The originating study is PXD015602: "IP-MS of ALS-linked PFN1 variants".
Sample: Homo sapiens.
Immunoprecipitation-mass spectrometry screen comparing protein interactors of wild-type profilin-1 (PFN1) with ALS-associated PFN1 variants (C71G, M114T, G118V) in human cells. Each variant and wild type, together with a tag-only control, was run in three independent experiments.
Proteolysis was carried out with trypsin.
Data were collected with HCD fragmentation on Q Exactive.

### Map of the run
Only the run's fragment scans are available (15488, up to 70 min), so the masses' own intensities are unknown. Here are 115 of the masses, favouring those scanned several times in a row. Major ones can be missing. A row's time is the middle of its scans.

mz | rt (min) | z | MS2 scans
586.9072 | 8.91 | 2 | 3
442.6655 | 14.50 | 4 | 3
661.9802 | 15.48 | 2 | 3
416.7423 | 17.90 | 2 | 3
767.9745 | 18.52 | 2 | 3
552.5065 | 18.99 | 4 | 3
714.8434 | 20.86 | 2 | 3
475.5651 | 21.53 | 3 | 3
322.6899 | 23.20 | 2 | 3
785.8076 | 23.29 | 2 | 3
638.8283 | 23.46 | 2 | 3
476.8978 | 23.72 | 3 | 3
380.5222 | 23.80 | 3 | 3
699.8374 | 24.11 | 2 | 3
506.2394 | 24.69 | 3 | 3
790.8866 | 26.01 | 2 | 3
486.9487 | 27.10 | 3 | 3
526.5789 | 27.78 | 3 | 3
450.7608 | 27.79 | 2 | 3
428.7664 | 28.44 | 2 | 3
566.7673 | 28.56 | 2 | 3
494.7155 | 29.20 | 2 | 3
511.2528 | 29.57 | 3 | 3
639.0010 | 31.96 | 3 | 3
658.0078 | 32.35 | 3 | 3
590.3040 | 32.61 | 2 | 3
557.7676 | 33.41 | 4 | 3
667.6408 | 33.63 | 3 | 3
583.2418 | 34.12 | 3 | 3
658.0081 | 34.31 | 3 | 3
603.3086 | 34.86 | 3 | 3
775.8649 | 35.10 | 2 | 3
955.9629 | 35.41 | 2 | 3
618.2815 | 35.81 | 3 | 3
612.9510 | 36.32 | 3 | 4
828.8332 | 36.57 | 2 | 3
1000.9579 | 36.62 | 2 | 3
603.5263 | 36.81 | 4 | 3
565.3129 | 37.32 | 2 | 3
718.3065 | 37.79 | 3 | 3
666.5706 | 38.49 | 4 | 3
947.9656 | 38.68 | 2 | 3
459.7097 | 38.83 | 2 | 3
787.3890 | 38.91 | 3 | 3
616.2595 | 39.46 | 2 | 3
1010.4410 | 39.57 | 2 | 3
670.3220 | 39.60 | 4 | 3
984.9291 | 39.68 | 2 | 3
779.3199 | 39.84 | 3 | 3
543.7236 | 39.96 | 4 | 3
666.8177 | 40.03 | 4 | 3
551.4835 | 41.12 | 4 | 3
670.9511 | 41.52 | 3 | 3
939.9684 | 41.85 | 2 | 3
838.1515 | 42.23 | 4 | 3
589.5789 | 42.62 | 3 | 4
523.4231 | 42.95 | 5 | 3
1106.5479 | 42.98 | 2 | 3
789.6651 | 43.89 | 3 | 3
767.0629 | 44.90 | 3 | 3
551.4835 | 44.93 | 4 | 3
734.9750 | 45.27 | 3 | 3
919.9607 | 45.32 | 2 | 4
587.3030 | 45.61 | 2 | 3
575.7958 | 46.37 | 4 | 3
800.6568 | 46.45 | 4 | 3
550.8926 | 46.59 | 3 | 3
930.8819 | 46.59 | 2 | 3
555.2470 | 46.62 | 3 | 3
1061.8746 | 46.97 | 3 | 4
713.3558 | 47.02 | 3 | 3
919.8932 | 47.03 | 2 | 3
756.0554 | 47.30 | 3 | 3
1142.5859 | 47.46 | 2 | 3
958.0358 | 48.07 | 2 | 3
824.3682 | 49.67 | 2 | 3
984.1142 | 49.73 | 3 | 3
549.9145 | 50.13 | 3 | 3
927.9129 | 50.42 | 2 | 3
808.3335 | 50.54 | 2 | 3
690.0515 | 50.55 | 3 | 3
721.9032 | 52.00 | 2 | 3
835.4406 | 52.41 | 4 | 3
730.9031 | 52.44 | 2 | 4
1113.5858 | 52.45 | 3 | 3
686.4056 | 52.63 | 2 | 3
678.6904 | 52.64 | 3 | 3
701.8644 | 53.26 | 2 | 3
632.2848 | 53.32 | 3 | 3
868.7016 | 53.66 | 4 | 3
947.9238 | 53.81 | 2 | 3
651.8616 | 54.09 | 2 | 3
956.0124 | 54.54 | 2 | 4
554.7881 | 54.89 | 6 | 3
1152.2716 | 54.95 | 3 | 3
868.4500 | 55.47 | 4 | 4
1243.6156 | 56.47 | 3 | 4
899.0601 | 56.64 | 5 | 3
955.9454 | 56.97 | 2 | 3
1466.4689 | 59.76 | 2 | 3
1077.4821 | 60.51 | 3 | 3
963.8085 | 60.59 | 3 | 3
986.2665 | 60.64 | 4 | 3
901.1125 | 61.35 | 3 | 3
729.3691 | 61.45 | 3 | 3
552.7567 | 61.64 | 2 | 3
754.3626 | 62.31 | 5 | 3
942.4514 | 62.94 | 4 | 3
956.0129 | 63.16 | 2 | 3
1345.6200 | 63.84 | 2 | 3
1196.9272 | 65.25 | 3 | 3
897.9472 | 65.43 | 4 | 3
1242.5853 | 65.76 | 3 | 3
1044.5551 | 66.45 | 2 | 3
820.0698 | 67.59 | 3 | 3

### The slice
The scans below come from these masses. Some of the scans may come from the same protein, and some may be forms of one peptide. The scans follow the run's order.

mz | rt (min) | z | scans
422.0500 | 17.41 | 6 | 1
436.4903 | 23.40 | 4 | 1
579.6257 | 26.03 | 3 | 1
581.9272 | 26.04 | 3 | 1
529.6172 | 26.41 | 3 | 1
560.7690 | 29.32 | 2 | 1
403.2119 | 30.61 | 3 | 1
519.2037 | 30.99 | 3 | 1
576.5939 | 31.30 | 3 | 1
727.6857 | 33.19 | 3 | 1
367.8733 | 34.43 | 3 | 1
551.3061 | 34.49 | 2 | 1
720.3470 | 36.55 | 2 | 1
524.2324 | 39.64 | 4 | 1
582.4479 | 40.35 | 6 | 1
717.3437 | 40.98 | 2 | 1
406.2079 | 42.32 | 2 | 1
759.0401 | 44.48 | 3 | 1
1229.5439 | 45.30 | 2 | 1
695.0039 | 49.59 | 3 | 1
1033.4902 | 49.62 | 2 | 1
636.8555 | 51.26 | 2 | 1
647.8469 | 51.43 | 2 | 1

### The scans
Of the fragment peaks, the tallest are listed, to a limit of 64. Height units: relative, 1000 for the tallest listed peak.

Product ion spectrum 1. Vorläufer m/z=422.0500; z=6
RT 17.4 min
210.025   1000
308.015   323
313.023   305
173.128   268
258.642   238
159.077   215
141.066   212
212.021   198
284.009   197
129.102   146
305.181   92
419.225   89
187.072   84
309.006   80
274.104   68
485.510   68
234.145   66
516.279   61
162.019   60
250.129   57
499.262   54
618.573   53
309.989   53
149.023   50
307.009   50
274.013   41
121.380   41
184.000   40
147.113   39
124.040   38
Peak labels: 147.113 y1 | 234.145 y2 | 305.181 y3 | 419.225 y4 | 516.279 y5 | 258.642 y5 2+ | 187.072 b2 | 274.104 b3 | 129.102 y1-H2O | 250.129 y5-NH3 2+ | 159.077 a2
Hits:
- GESLGIKHEEAPGHRPTTNPNASK [very likely]
Source protein: Cysteine and glycine-rich protein 1 (CSRP1, P21291)

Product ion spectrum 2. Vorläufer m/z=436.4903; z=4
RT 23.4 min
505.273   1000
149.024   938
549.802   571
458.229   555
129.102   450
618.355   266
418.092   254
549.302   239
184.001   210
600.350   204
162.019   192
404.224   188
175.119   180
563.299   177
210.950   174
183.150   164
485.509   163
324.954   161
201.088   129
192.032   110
Peak labels: 175.119 y1 | 404.224 y3 | 505.273 y4 | 618.355 y5 | 458.229 b8 2+ | 563.299 b10 2+ | 600.350 y5-H2O | 201.088 internal AE
Hits:
- REETKAEAPLLTQTR [very likely]
Source protein: Sodium channel modifier 1 (SCNM1, Q9BWG6)

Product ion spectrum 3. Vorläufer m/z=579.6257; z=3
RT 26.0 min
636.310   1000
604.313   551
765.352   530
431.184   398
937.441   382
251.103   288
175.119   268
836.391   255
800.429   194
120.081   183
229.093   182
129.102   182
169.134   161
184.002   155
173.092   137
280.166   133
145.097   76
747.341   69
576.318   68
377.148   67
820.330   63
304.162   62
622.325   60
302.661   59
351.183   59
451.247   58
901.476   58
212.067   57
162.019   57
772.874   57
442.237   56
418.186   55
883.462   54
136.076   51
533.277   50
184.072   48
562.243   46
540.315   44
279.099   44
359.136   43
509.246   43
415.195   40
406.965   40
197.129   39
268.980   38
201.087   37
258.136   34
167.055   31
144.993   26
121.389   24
Peak labels: 175.119 y1 | 304.162 y2 | 636.310 y5 | 765.352 y6 | 836.391 y7 | 937.441 y8 | 533.277 b5 | 604.313 b6 | 302.661 b6 2+ | 351.183 b7 2+ | 800.429 b8 | 901.476 b9 | 451.247 b9 2+ | 415.195 y3-NH3 | 747.341 y6-H2O | 258.136 b5-H2O 2+ | 540.315 b6-CH4SO | 883.462 b9-H2O | 442.237 b9-H2O 2+ | 772.874 b15-H2O 2+ | 576.318 a6 | 145.097 internal TA-CO | 169.134 internal PV-CO | 173.092 internal TA | 197.129 internal PV | 201.087 internal AE | 377.148 internal ASM[Oxidation]A | 120.081 imm(F)
Hits:
- KVASM[Oxidation]APVTAEGFQER [near certain]
Source protein: Cytoplasmic 60S subunit biogenesis factor ZNF622 (ZNF622, Q969S3)

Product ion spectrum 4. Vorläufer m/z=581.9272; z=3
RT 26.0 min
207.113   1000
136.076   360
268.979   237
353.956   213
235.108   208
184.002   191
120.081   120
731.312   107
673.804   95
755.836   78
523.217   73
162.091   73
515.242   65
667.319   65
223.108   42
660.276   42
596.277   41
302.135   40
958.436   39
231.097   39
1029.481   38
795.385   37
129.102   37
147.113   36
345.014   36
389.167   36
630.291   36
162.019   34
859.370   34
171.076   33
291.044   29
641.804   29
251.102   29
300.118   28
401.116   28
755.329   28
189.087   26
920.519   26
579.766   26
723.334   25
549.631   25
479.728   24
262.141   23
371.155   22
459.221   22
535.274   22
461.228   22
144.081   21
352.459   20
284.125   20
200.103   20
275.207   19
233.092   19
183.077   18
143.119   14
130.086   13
Peak labels: 147.113 y1 | 262.141 y2 | 523.217 y4 | 660.276 y5 | 731.312 y6 | 859.370 y7 | 958.436 y8 | 479.728 y8 2+ | 1029.481 y9 | 515.242 y9 2+ | 579.766 y10 2+ | 630.291 y11 2+ | 673.804 y12 2+ | 755.329 y13 2+ | 235.108 b2 | 129.102 y1-H2O | 130.086 y1-NH3 | 459.221 y4-CH4SO | 596.277 y5-CH4SO | 667.319 y6-CH4SO | 641.804 y12-CH4SO 2+ | 723.334 y13-CH4SO 2+ | 207.113 a2 | 171.076 internal ST-H2O | 189.087 internal ST | 200.103 internal QA | 223.108 internal YS-CO | 231.097 internal TE | 233.092 internal YS-H2O | 251.102 internal YS | 284.125 internal TEA-H2O | 302.135 internal TEA | 389.167 internal STEA | 120.081 imm(F) | 136.076 imm(Y)
Hits:
- SFYSTEAVQAHM[Oxidation]NDK [near certain]
Source protein: Cytoplasmic 60S subunit biogenesis factor ZNF622 (ZNF622, Q969S3)

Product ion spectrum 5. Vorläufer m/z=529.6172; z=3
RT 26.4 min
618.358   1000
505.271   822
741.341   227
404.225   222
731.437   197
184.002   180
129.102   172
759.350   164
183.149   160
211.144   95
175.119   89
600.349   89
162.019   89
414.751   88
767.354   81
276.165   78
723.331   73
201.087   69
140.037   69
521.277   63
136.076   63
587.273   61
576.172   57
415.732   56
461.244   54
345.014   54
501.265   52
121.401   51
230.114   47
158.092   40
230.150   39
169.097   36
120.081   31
Compared with scan 2, the neutral mass is about 156.10 Da lighter. Shared peaks include scan 2's y1, y3, y4 and y5.
Peak labels: 175.119 y1 | 276.165 y2 | 404.225 y3 | 505.271 y4 | 618.358 y5 | 731.437 y6 | 414.751 y7 2+ | 759.350 b7 | 158.092 y1-NH3 | 600.349 y5-H2O | 741.341 b7-H2O | 169.097 internal AP | 183.149 internal PL-CO | 201.087 internal AE | 211.144 internal PL | 230.114 internal TQ | 230.150 internal TK
Hits:
- EETKAEAPLLTQTR [near certain]
Source protein: Sodium channel modifier 1 (SCNM1, Q9BWG6)

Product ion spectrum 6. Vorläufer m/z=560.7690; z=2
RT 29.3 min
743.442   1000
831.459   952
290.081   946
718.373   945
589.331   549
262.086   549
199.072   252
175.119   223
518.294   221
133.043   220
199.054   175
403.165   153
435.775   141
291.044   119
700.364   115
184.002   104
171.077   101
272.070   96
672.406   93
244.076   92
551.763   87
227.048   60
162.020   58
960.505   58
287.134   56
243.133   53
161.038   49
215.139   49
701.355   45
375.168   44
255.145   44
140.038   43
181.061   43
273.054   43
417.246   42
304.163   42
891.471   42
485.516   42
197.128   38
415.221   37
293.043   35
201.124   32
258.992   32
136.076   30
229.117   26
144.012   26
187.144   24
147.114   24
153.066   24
Peak labels: 175.119 y1 | 304.163 y2 | 417.246 y3 | 518.294 y4 | 589.331 y5 | 718.373 y6 | 831.459 y7 | 960.505 y8 | 290.081 b2 | 403.165 b3 | 287.134 y2-NH3 | 700.364 y6-H2O | 272.070 b2-H2O | 133.043 a1 | 262.086 a2 | 375.168 a3 | 551.763 prec-H2O 2+ | 187.144 internal TL-CO | 197.128 internal TL-H2O | 215.139 internal TL | 243.133 internal EI | 415.221 internal IEAT
Hits:
- C[Carbamidomethyl]EIEATLER [near certain]
Source protein: Mitogen-activated protein kinase kinase kinase 20 (MAP3K20, Q9NYL2)

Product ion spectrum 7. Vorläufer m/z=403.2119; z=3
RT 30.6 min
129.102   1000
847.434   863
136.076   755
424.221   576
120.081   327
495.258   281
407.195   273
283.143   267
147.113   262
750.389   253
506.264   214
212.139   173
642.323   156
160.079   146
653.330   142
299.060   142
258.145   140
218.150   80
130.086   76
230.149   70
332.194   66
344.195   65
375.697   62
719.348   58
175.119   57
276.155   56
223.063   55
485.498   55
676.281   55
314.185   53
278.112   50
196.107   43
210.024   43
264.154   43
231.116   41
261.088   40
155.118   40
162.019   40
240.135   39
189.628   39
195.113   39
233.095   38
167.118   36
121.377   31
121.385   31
Peak labels: 147.113 y1 | 276.155 y2 | 407.195 y3 | 506.264 y4 | 653.330 y5 | 750.389 y6 | 375.697 y6 2+ | 847.434 y7 | 424.221 y7 2+ | 233.095 b2 | 129.102 y1-H2O | 130.086 y1-NH3 | 258.145 y2-H2O | 167.118 internal PP-CO | 195.113 internal PP | 212.139 internal TK-H2O | 230.149 internal TK | 231.116 internal VM | 261.088 internal ME | 344.195 internal PFV | 120.081 imm(F)
Hits:
- MTKPPFVMEK [near certain]
Source protein: Mitogen-activated protein kinase kinase kinase 20 (MAP3K20, Q9NYL2)

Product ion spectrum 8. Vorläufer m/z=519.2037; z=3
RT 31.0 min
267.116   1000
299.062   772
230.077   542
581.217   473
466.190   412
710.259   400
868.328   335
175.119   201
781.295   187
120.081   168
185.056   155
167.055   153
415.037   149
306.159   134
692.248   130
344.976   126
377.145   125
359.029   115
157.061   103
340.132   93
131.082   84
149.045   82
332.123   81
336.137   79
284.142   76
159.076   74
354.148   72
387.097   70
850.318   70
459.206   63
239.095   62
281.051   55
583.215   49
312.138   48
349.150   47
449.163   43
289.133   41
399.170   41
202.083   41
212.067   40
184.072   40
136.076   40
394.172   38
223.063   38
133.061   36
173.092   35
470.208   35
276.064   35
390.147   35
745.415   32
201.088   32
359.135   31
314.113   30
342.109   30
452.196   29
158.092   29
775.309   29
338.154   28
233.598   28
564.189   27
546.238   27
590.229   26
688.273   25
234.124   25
Peak labels: no ion series assigned
Hits: no peptide assigned

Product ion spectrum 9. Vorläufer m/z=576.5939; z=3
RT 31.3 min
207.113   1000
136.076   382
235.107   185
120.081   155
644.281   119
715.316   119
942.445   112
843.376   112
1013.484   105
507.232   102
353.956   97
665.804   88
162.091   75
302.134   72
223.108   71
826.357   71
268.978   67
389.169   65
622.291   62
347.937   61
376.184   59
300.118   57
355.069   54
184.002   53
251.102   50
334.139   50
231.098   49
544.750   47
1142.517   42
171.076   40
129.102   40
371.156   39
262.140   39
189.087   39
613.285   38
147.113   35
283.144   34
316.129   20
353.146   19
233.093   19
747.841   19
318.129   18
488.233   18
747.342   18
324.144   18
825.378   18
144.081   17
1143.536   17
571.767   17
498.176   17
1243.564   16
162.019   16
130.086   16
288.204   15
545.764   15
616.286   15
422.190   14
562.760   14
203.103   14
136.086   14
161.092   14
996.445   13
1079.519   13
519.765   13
Compared with scan 4, the neutral mass is about 16.00 Da lighter. Shared peaks include scan 4's b2, y1 and y2. Moved by the same mass: that scan's y5 to 644.281, y6 to 715.316, y7 to 843.376, y8 to 942.445, y9 to 1013.484.
Peak labels: 147.113 y1 | 262.140 y2 | 376.184 y3 | 644.281 y5 | 715.316 y6 | 843.376 y7 | 422.190 y7 2+ | 942.445 y8 | 1013.484 y9 | 1142.517 y10 | 571.767 y10 2+ | 1243.564 y11 | 622.291 y11 2+ | 665.804 y12 2+ | 747.342 y13 2+ | 235.107 b2 | 129.102 y1-H2O | 130.086 y1-NH3 | 825.378 y7-H2O | 826.357 y7-NH3 | 562.760 y10-H2O 2+ | 613.285 y11-H2O 2+ | 207.113 a2 | 161.092 internal ST-CO | 171.076 internal ST-H2O | 189.087 internal ST | 203.103 internal TE-CO | 223.108 internal YS-CO | 231.098 internal TE | 233.093 internal YS-H2O | 251.102 internal YS | 300.118 internal STE-H2O | 302.134 internal TEA | 318.129 internal STE | 389.169 internal STEA | 498.176 internal HMND | 120.081 imm(F) | 136.076 imm(Y) | 747.841 y13 2+ isotope
Hits:
- SFYSTEAVQAHMNDK [near certain]
Source protein: Cytoplasmic 60S subunit biogenesis factor ZNF622 (ZNF622, Q969S3)

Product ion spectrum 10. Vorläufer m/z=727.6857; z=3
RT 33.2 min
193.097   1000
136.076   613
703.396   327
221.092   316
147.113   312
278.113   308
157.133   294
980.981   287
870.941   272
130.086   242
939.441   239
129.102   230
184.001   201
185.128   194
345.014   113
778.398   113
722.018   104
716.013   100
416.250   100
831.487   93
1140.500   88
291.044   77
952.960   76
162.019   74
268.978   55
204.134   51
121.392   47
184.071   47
Peak labels: 147.113 y1 | 703.396 y7 | 831.487 y8 | 416.250 y8 2+ | 778.398 y16 2+ | 870.941 y18 2+ | 980.981 y20 2+ | 221.092 b2 | 278.113 b3 | 129.102 y1-H2O | 130.086 y1-NH3 | 193.097 a2 | 136.076 imm(Y)
Hits:
- GYGYGQGAGTLSTDKGESLGIK and a sodium ion in place of a proton (+21.982 Da), position not fixed by the fragments [toss-up]
Source protein: Cysteine and glycine-rich protein 1 (CSRP1, P21291), if the peptide is right

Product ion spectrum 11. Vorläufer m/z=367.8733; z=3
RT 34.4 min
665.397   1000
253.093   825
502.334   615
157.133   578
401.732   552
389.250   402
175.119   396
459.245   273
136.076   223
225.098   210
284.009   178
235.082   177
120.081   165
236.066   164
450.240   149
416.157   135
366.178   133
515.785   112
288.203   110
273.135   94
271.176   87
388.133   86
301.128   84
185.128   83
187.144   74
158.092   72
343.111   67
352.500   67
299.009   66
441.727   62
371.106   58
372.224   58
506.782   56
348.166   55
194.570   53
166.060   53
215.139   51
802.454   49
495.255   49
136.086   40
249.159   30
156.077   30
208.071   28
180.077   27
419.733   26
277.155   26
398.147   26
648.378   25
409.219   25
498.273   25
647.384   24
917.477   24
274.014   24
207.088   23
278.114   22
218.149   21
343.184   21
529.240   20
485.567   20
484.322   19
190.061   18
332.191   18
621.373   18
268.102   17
Peak labels: 175.119 y1 | 288.203 y2 | 389.250 y3 | 502.334 y4 | 665.397 y5 | 802.454 y6 | 401.732 y6 2+ | 917.477 y7 | 459.245 y7 2+ | 515.785 y8 2+ | 185.128 b2 | 158.092 y1-NH3 | 271.176 y2-NH3 | 372.224 y3-NH3 | 484.322 y4-H2O | 647.384 y5-H2O | 450.240 y7-H2O 2+ | 506.782 y8-H2O 2+ | 157.133 a2 | 187.144 internal LT-CO | 215.139 internal LT | 225.098 internal DH-CO | 249.159 internal YL-CO | 253.093 internal DH | 273.135 internal HY-CO | 277.155 internal YL | 301.128 internal HY | 366.178 internal LDH | 416.157 internal DHY | 529.240 internal LDHY | 136.076 imm(Y)
Hits:
- ALDHYLTLR [near certain]
Source protein: Sodium channel modifier 1 (SCNM1, Q9BWG6)

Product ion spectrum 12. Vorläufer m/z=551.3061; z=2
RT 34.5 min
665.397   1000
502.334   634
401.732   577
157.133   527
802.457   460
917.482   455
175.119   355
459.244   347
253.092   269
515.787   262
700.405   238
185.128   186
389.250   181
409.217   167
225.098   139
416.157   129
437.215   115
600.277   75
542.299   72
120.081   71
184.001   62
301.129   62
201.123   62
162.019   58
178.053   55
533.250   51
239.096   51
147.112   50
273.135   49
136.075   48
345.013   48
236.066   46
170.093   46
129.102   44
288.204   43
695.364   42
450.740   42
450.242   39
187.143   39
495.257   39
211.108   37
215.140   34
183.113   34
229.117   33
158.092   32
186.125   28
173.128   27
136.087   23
The same neutral mass as scan 11, in a different charge state and at about the same time. The peaks in common include that scan's y3, y4, y5, y6, y6 2+, y7, y7 2+ and y8 2+.
Peak labels: 175.119 y1 | 288.204 y2 | 389.250 y3 | 502.334 y4 | 665.397 y5 | 802.457 y6 | 401.732 y6 2+ | 917.482 y7 | 459.244 y7 2+ | 515.787 y8 2+ | 185.128 b2 | 437.215 b4 | 600.277 b5 | 158.092 y1-NH3 | 450.242 y7-H2O 2+ | 157.133 a2 | 409.217 a4 | 542.299 prec-H2O 2+ | 187.143 internal LT-CO | 201.123 internal LD-CO | 215.140 internal LT | 225.098 internal DH-CO | 229.117 internal LD | 253.092 internal DH | 273.135 internal HY-CO | 301.129 internal HY | 416.157 internal DHY | 136.075 imm(Y) | 450.740 y7-H2O 2+ isotope
Hits:
- ALDHYLTLR [near certain]
Source protein: Sodium channel modifier 1 (SCNM1, Q9BWG6)

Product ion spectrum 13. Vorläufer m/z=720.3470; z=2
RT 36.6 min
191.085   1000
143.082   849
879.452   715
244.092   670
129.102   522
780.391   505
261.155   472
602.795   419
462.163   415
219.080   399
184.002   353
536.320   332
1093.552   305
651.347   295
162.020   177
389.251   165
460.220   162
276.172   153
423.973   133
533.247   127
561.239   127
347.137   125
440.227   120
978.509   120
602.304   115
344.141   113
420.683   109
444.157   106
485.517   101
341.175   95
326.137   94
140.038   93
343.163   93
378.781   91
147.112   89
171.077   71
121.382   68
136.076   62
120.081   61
Peak labels: 147.112 y1 | 261.155 y2 | 389.251 y3 | 536.320 y4 | 651.347 y5 | 780.391 y6 | 879.452 y7 | 440.227 y7 2+ | 978.509 y8 | 1093.552 y9 | 219.080 b2 | 347.137 b3 | 462.163 b4 | 561.239 b5 | 129.102 y1-H2O | 602.304 y10-H2O 2+ | 602.795 y10-NH3 2+ | 444.157 b4-H2O | 191.085 a2 | 244.092 internal QD | 276.172 internal FK | 343.163 internal QDV | 120.081 imm(F)
Hits:
- SMQDVVEDFKNK [near certain]
Source protein: Keratin, type II cytoskeletal 7 (KRT7, P08729) (or a close relative)

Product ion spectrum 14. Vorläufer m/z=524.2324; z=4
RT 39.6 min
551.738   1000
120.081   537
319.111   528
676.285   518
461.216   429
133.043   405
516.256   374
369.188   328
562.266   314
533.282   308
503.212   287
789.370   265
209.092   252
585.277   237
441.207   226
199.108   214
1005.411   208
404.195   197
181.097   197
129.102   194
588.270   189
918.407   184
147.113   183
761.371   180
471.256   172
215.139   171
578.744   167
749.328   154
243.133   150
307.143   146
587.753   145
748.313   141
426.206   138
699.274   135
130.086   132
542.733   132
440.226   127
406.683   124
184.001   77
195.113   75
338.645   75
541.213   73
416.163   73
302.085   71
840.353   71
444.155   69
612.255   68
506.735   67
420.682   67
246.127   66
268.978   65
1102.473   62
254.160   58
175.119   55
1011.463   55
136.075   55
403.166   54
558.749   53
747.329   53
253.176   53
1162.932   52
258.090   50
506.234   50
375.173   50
Peak labels: no ion series assigned
Hits: no confident match

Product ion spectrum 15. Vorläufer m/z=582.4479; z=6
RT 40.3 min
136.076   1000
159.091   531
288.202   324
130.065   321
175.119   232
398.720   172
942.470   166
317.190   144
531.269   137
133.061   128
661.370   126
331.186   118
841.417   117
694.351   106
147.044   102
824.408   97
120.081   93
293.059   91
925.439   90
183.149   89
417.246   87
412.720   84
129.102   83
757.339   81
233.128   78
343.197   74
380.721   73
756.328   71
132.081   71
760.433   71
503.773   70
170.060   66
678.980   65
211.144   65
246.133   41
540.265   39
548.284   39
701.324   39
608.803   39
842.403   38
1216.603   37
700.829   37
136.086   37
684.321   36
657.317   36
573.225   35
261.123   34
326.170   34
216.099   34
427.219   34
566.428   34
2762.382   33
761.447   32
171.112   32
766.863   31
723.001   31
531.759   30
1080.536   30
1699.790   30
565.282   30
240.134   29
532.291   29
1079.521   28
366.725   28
Peak labels: no ion series assigned
Hits: unknown

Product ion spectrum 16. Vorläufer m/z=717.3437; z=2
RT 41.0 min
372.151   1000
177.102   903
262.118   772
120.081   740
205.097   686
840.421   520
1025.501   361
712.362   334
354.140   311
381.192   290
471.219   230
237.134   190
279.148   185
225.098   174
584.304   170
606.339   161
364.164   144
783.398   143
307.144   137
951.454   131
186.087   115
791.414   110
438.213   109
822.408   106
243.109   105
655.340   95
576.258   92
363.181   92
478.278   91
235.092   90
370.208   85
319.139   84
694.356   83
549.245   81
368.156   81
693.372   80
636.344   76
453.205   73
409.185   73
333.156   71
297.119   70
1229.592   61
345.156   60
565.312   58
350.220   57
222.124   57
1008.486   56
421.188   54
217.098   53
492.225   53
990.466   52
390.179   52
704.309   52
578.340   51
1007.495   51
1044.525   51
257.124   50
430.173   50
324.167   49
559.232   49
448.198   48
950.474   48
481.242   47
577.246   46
Peak labels: 235.092 y2 | 372.151 y3 | 471.219 y4 | 584.304 y5 | 655.340 y6 | 712.362 y7 | 783.398 y8 | 840.421 y9 | 1025.501 y11 | 1229.592 y13 | 205.097 b2 | 262.118 b3 | 409.185 b4 | 354.140 y3-H2O | 453.205 y4-H2O | 694.356 y7-H2O | 822.408 y9-H2O | 950.474 y10-H2O | 951.454 y10-NH3 | 1007.495 y11-H2O | 448.198 b5-H2O | 576.258 b6-H2O | 577.246 b6-NH3 | 704.309 b8-H2O | 1044.525 b12-H2O | 177.102 a2 | 381.192 a4 | 186.087 internal GQ | 225.098 internal HS | 237.134 internal VH | 243.109 internal GQG | 257.124 internal QGA | 324.167 internal VHS | 333.156 internal FGQ | 350.220 internal LVH | 390.179 internal GFGQ | 120.081 imm(F)
Hits:
- GFGFGQGAGALVHSE [near certain]
Source protein: Cysteine and glycine-rich protein 1 (CSRP1, P21291)

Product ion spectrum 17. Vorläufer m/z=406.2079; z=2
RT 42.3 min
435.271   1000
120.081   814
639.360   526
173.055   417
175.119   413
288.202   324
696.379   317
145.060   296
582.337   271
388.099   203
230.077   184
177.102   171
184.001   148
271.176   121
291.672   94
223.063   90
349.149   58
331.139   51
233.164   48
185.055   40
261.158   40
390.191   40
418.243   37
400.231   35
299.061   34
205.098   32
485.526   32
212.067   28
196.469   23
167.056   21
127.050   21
Peak labels: 175.119 y1 | 288.202 y2 | 639.360 y5 | 696.379 y6 | 173.055 b2 | 271.176 y2-NH3 | 145.060 a2
Hits:
- DGDVHIR [very likely]
Source protein: ATP-dependent RNA helicase DHX30 (DHX30, Q7L2E3)

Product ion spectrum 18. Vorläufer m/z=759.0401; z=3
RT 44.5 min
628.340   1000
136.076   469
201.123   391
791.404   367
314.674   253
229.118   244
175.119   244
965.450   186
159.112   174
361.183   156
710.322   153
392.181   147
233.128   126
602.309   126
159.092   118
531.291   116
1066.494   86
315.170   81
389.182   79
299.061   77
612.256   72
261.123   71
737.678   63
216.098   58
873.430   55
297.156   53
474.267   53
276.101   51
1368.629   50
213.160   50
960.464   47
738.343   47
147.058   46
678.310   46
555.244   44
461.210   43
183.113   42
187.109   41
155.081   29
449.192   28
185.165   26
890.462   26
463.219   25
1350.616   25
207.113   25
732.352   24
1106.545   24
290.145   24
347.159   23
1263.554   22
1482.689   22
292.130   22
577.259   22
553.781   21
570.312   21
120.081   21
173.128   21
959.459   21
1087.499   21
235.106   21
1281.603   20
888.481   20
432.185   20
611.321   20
Peak labels: no ion series assigned
Hits: no peptide assigned

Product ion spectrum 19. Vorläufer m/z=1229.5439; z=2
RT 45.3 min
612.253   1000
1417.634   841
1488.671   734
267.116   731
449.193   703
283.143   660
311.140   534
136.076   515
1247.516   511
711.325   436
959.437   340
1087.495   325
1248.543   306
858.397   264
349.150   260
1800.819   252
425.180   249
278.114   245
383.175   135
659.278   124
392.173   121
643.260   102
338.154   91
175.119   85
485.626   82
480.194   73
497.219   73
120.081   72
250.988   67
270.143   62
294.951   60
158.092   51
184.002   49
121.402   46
Peak labels: 175.119 y1 | 392.173 y3 | 449.193 y4 | 497.219 b3 | 612.253 b4 | 711.325 b5 | 158.092 y1-NH3 | 278.114 internal YGG | 120.081 imm(F) | 136.076 imm(Y)
Hits:
- WYFDVERNSC[Carbamidomethyl]NNFIYGGC[Carbamidomethyl]R isolated at M+1 [likely]
Source protein: Kunitz-type protease inhibitor 2 (SPINT2, O43291), if the peptide is right

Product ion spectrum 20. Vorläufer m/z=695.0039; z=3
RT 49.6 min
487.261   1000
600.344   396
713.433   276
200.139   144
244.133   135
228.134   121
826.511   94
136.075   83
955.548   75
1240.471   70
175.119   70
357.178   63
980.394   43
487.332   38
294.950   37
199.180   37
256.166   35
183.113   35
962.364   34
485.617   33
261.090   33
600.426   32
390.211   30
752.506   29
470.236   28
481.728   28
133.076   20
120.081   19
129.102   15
Peak labels: 175.119 y1 | 390.211 y4 | 487.261 y5 | 244.133 y5 2+ | 600.344 y6 | 713.433 y7 | 826.511 y8 | 955.548 y9 | 228.134 b2 | 357.178 b3 | 980.394 b8 | 470.236 y5-NH3 | 962.364 b8-H2O | 200.139 a2 | 136.075 imm(Y)
Hits:
- NLEYDDETM[Oxidation]ELILPSGAR isolated at M+1 [very likely]
Source protein: Cytoplasmic 60S subunit biogenesis factor ZNF622 (ZNF622, Q969S3)

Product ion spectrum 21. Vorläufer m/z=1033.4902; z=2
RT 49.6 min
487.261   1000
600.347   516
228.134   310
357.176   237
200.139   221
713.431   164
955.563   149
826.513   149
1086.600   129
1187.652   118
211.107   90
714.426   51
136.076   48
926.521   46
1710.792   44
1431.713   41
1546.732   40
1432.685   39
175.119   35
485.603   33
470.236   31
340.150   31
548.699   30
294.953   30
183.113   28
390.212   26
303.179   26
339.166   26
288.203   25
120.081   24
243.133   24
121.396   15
Peak labels: 175.119 y1 | 303.179 y3 | 390.212 y4 | 487.261 y5 | 600.347 y6 | 713.431 y7 | 826.513 y8 | 955.563 y9 | 1086.600 y10 | 1187.652 y11 | 1431.713 y13 | 1546.732 y14 | 228.134 b2 | 357.176 b3 | 470.236 y5-NH3 | 211.107 b2-NH3 | 339.166 b3-H2O | 340.150 b3-NH3 | 200.139 a2 | 243.133 internal LE | 136.076 imm(Y)
Hits:
- NLEYDDETMELILPSGAR [near certain]
Source protein: Cytoplasmic 60S subunit biogenesis factor ZNF622 (ZNF622, Q969S3)

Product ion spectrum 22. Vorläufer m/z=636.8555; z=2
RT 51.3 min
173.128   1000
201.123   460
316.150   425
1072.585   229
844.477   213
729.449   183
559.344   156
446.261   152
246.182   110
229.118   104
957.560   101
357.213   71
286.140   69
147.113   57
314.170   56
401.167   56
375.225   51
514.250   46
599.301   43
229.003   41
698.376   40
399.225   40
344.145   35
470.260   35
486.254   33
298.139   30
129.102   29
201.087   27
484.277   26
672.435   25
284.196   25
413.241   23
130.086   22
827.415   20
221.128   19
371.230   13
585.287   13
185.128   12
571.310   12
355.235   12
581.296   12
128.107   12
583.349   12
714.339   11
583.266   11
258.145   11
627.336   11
Peak labels: 147.113 y1 | 246.182 y2 | 375.225 y3 | 446.261 y4 | 559.344 y5 | 672.435 y6 | 729.449 y7 | 844.477 y8 | 957.560 y9 | 1072.585 y10 | 201.123 b2 | 316.150 b3 | 129.102 y1-H2O | 130.086 y1-NH3 | 357.213 y3-H2O | 298.139 b3-H2O | 583.266 b6-H2O | 173.128 a2 | 185.128 internal IA | 201.087 internal AE | 229.118 internal LD | 284.196 internal GII | 286.140 internal LDG | 314.170 internal IAE | 344.145 internal DLD | 355.235 internal GIIA | 399.225 internal LDGI | 401.167 internal DLDG | 413.241 internal IAEV
Hits:
- SLDLDGIIAEVK [near certain]
Source protein: Keratin, type II cytoskeletal 7 (KRT7, P08729) (or a close relative)

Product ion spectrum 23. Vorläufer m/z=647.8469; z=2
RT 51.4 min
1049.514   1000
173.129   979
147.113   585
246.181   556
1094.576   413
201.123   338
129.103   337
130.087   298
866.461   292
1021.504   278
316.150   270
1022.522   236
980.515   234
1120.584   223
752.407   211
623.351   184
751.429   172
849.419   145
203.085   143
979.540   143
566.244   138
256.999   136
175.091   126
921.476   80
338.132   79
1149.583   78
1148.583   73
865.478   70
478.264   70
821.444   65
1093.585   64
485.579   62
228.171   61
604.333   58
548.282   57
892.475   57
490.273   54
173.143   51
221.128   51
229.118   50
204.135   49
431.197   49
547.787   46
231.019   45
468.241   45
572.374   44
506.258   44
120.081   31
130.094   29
Against scan 22, the neutral mass is about 21.98 Da heavier. Shared peaks include that scan's b2, b3, y1 and y2. Moved by the same mass: that scan's y4 to 468.241, y7 to 751.429, y8 to 866.461, y9 to 979.540, y10 to 1094.576.
Peak labels: 147.113 y1 | 246.181 y2 | 468.241 y4 | 751.429 y7 | 866.461 y8 | 979.540 y9 | 490.273 y9 2+ | 1094.576 y10 | 547.787 y10 2+ | 604.333 y11 2+ | 201.123 b2 | 316.150 b3 | 1049.514 b10 | 1148.583 b11 | 129.103 y1-H2O | 130.087 y1-NH3 | 228.171 y2-H2O | 849.419 y8-NH3 | 173.129 a2 | 1120.584 a11 | 229.118 internal LD | 1149.583 b11 isotope
Hits:
- SLDLDGIIAEVK with a sodium ion in place of a proton (+21.982 Da); the site is not settled [very likely]
Source protein: Keratin, type II cytoskeletal 7 (KRT7, P08729) (or a close relative)

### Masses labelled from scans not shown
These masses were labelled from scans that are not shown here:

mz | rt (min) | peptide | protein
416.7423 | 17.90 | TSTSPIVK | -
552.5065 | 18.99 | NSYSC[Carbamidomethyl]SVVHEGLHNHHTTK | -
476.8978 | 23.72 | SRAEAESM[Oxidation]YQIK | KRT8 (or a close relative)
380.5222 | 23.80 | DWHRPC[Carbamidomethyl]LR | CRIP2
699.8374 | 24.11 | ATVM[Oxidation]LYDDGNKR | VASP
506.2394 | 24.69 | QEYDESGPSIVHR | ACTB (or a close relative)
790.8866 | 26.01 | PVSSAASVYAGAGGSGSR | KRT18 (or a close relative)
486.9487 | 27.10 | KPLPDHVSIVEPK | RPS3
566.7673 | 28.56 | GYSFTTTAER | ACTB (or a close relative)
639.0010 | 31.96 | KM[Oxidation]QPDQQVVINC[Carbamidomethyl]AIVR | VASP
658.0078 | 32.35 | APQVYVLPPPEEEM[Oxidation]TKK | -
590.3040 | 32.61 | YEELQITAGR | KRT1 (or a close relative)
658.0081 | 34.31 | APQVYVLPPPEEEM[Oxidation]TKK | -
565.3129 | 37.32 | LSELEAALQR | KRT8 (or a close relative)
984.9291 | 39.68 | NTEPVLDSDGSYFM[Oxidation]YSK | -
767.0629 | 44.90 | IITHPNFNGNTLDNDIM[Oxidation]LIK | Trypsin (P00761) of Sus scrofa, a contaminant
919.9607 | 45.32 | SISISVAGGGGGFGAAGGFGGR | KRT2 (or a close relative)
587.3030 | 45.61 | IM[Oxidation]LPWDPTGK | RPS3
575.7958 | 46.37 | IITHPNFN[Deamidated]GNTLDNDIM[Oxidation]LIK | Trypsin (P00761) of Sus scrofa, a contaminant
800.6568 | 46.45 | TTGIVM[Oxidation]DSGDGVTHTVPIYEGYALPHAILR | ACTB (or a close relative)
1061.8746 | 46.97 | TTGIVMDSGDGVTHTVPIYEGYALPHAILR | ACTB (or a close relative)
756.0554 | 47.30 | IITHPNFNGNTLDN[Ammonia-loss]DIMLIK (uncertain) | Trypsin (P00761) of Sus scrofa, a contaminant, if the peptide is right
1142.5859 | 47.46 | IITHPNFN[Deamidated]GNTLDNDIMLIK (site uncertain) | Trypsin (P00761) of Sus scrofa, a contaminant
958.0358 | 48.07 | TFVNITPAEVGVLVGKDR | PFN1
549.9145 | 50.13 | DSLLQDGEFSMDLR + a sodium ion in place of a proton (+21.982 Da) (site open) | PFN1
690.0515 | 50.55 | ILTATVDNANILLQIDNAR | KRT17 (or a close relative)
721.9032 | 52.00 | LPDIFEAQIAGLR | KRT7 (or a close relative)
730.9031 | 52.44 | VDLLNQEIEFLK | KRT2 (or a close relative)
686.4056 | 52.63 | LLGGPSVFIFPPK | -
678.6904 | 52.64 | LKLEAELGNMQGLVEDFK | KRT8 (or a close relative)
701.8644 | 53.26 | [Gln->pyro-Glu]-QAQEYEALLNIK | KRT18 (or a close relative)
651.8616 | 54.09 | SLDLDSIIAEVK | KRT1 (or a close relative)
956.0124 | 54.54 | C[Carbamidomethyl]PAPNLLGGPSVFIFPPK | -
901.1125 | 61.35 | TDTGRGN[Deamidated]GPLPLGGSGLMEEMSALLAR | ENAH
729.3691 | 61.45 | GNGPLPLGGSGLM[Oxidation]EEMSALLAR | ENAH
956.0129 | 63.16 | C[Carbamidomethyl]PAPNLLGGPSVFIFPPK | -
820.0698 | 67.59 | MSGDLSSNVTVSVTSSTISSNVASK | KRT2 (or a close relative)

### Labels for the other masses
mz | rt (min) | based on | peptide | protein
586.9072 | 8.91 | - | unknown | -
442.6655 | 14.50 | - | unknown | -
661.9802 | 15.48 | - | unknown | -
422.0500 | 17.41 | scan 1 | GESLGIKHEEAPGHRPTTNPNASK | CSRP1
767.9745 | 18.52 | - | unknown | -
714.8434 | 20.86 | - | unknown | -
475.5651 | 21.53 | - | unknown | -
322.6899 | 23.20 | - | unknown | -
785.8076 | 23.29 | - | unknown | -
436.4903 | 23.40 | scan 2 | REETKAEAPLLTQTR | SCNM1
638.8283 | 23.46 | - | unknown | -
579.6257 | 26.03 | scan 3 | KVASM[Oxidation]APVTAEGFQER | ZNF622
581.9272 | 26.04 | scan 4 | SFYSTEAVQAHM[Oxidation]NDK | ZNF622
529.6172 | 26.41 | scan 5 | EETKAEAPLLTQTR | SCNM1
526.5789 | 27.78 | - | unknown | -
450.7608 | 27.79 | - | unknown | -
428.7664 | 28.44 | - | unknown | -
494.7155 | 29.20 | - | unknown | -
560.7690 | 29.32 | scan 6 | C[Carbamidomethyl]EIEATLER | MAP3K20
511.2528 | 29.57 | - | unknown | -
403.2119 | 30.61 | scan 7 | MTKPPFVMEK | MAP3K20
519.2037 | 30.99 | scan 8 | unknown | -
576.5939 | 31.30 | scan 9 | SFYSTEAVQAHMNDK | ZNF622
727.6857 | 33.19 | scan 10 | GYGYGQGAGTLSTDKGESLGIK + a sodium ion in place of a proton (+21.982 Da) (site open) (only a guess) | CSRP1, if the peptide is right
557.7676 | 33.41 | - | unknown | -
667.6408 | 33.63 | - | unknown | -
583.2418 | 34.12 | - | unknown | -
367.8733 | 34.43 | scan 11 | ALDHYLTLR | SCNM1
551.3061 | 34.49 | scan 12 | ALDHYLTLR | SCNM1
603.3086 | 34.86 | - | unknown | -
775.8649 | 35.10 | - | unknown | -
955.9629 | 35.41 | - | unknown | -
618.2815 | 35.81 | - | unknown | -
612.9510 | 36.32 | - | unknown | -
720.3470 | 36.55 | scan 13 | SMQDVVEDFKNK | KRT7 (or a close relative)
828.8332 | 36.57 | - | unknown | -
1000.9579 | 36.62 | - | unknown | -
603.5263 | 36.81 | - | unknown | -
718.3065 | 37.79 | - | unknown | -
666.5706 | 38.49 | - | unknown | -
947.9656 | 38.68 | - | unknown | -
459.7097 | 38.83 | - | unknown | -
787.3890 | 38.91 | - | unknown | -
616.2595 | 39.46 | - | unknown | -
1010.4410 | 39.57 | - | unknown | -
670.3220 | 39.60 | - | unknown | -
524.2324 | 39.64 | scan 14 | unknown | -
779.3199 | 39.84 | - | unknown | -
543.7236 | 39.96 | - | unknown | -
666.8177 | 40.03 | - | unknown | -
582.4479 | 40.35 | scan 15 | unknown | -
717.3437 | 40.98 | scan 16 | GFGFGQGAGALVHSE | CSRP1
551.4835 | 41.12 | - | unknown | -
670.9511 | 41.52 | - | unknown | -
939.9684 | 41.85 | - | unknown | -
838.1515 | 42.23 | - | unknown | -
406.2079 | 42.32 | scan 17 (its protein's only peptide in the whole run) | DGDVHIR | DHX30 (rests on one peptide)
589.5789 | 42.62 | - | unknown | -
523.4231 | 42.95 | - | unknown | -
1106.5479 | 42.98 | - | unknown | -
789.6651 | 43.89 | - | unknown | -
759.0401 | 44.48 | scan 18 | unknown | -
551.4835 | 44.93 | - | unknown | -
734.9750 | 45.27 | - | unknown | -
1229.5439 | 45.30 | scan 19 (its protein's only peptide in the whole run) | WYFDVERNSC[Carbamidomethyl]NNFIYGGC[Carbamidomethyl]R isolated at M+1 (uncertain) | SPINT2, if the peptide is right (rests on one peptide)
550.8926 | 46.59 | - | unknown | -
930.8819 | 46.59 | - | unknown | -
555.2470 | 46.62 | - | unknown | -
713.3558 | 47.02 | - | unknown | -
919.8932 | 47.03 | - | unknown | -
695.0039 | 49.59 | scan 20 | NLEYDDETM[Oxidation]ELILPSGAR isolated at M+1 | ZNF622
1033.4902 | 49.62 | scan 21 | NLEYDDETMELILPSGAR | ZNF622
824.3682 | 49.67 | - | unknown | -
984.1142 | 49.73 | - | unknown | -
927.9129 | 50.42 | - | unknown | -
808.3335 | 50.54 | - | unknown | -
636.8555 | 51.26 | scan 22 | SLDLDGIIAEVK | KRT7 (or a close relative)
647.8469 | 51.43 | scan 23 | SLDLDGIIAEVK plus a sodium ion in place of a proton (+21.982 Da), site not determined | KRT7 (or a close relative)
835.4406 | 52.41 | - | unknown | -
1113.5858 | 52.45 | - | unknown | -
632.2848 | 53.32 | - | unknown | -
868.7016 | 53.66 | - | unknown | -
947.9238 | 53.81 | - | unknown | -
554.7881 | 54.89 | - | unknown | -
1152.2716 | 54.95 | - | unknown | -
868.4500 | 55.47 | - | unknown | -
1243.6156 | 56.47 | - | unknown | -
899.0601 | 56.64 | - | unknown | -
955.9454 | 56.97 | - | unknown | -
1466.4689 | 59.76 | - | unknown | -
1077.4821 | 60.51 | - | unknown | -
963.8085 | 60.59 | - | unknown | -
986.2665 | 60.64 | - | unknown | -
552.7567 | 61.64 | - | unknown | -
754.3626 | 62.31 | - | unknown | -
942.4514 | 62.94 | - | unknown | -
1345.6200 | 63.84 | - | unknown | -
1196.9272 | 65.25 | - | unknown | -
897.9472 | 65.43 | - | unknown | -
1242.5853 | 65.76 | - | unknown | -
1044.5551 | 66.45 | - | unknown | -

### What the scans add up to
- Scans 1 and 16: 2 peptides of Cysteine and glycine-rich protein 1 (CSRP1, P21291). These scans cover residues 85-108 and 179-193 of its 193 residues. Scan 10 may belong here too.
- Scans 2, 5, 11 and 12: 3 peptides of Sodium channel modifier 1 (SCNM1, Q9BWG6). These scans cover residues 97-111 and 189-197 of its 230 residues.
- Scans 3, 4, 9, 20 and 21: 3 peptides of Cytoplasmic 60S subunit biogenesis factor ZNF622 (ZNF622, Q969S3). These scans cover residues 35-50, 314-328 and 373-390 of its 477 residues.
- Scans 6 and 7: 2 peptides of Mitogen-activated protein kinase kinase kinase 20 (MAP3K20, Q9NYL2). These scans cover residues 285-293 and 490-499 of its 800 residues.
- Scans 13, 22 and 23: 2 peptides of Keratin, type II cytoskeletal 7 (KRT7, P08729). These scans cover residues 168-179 and 254-265 of its 469 residues.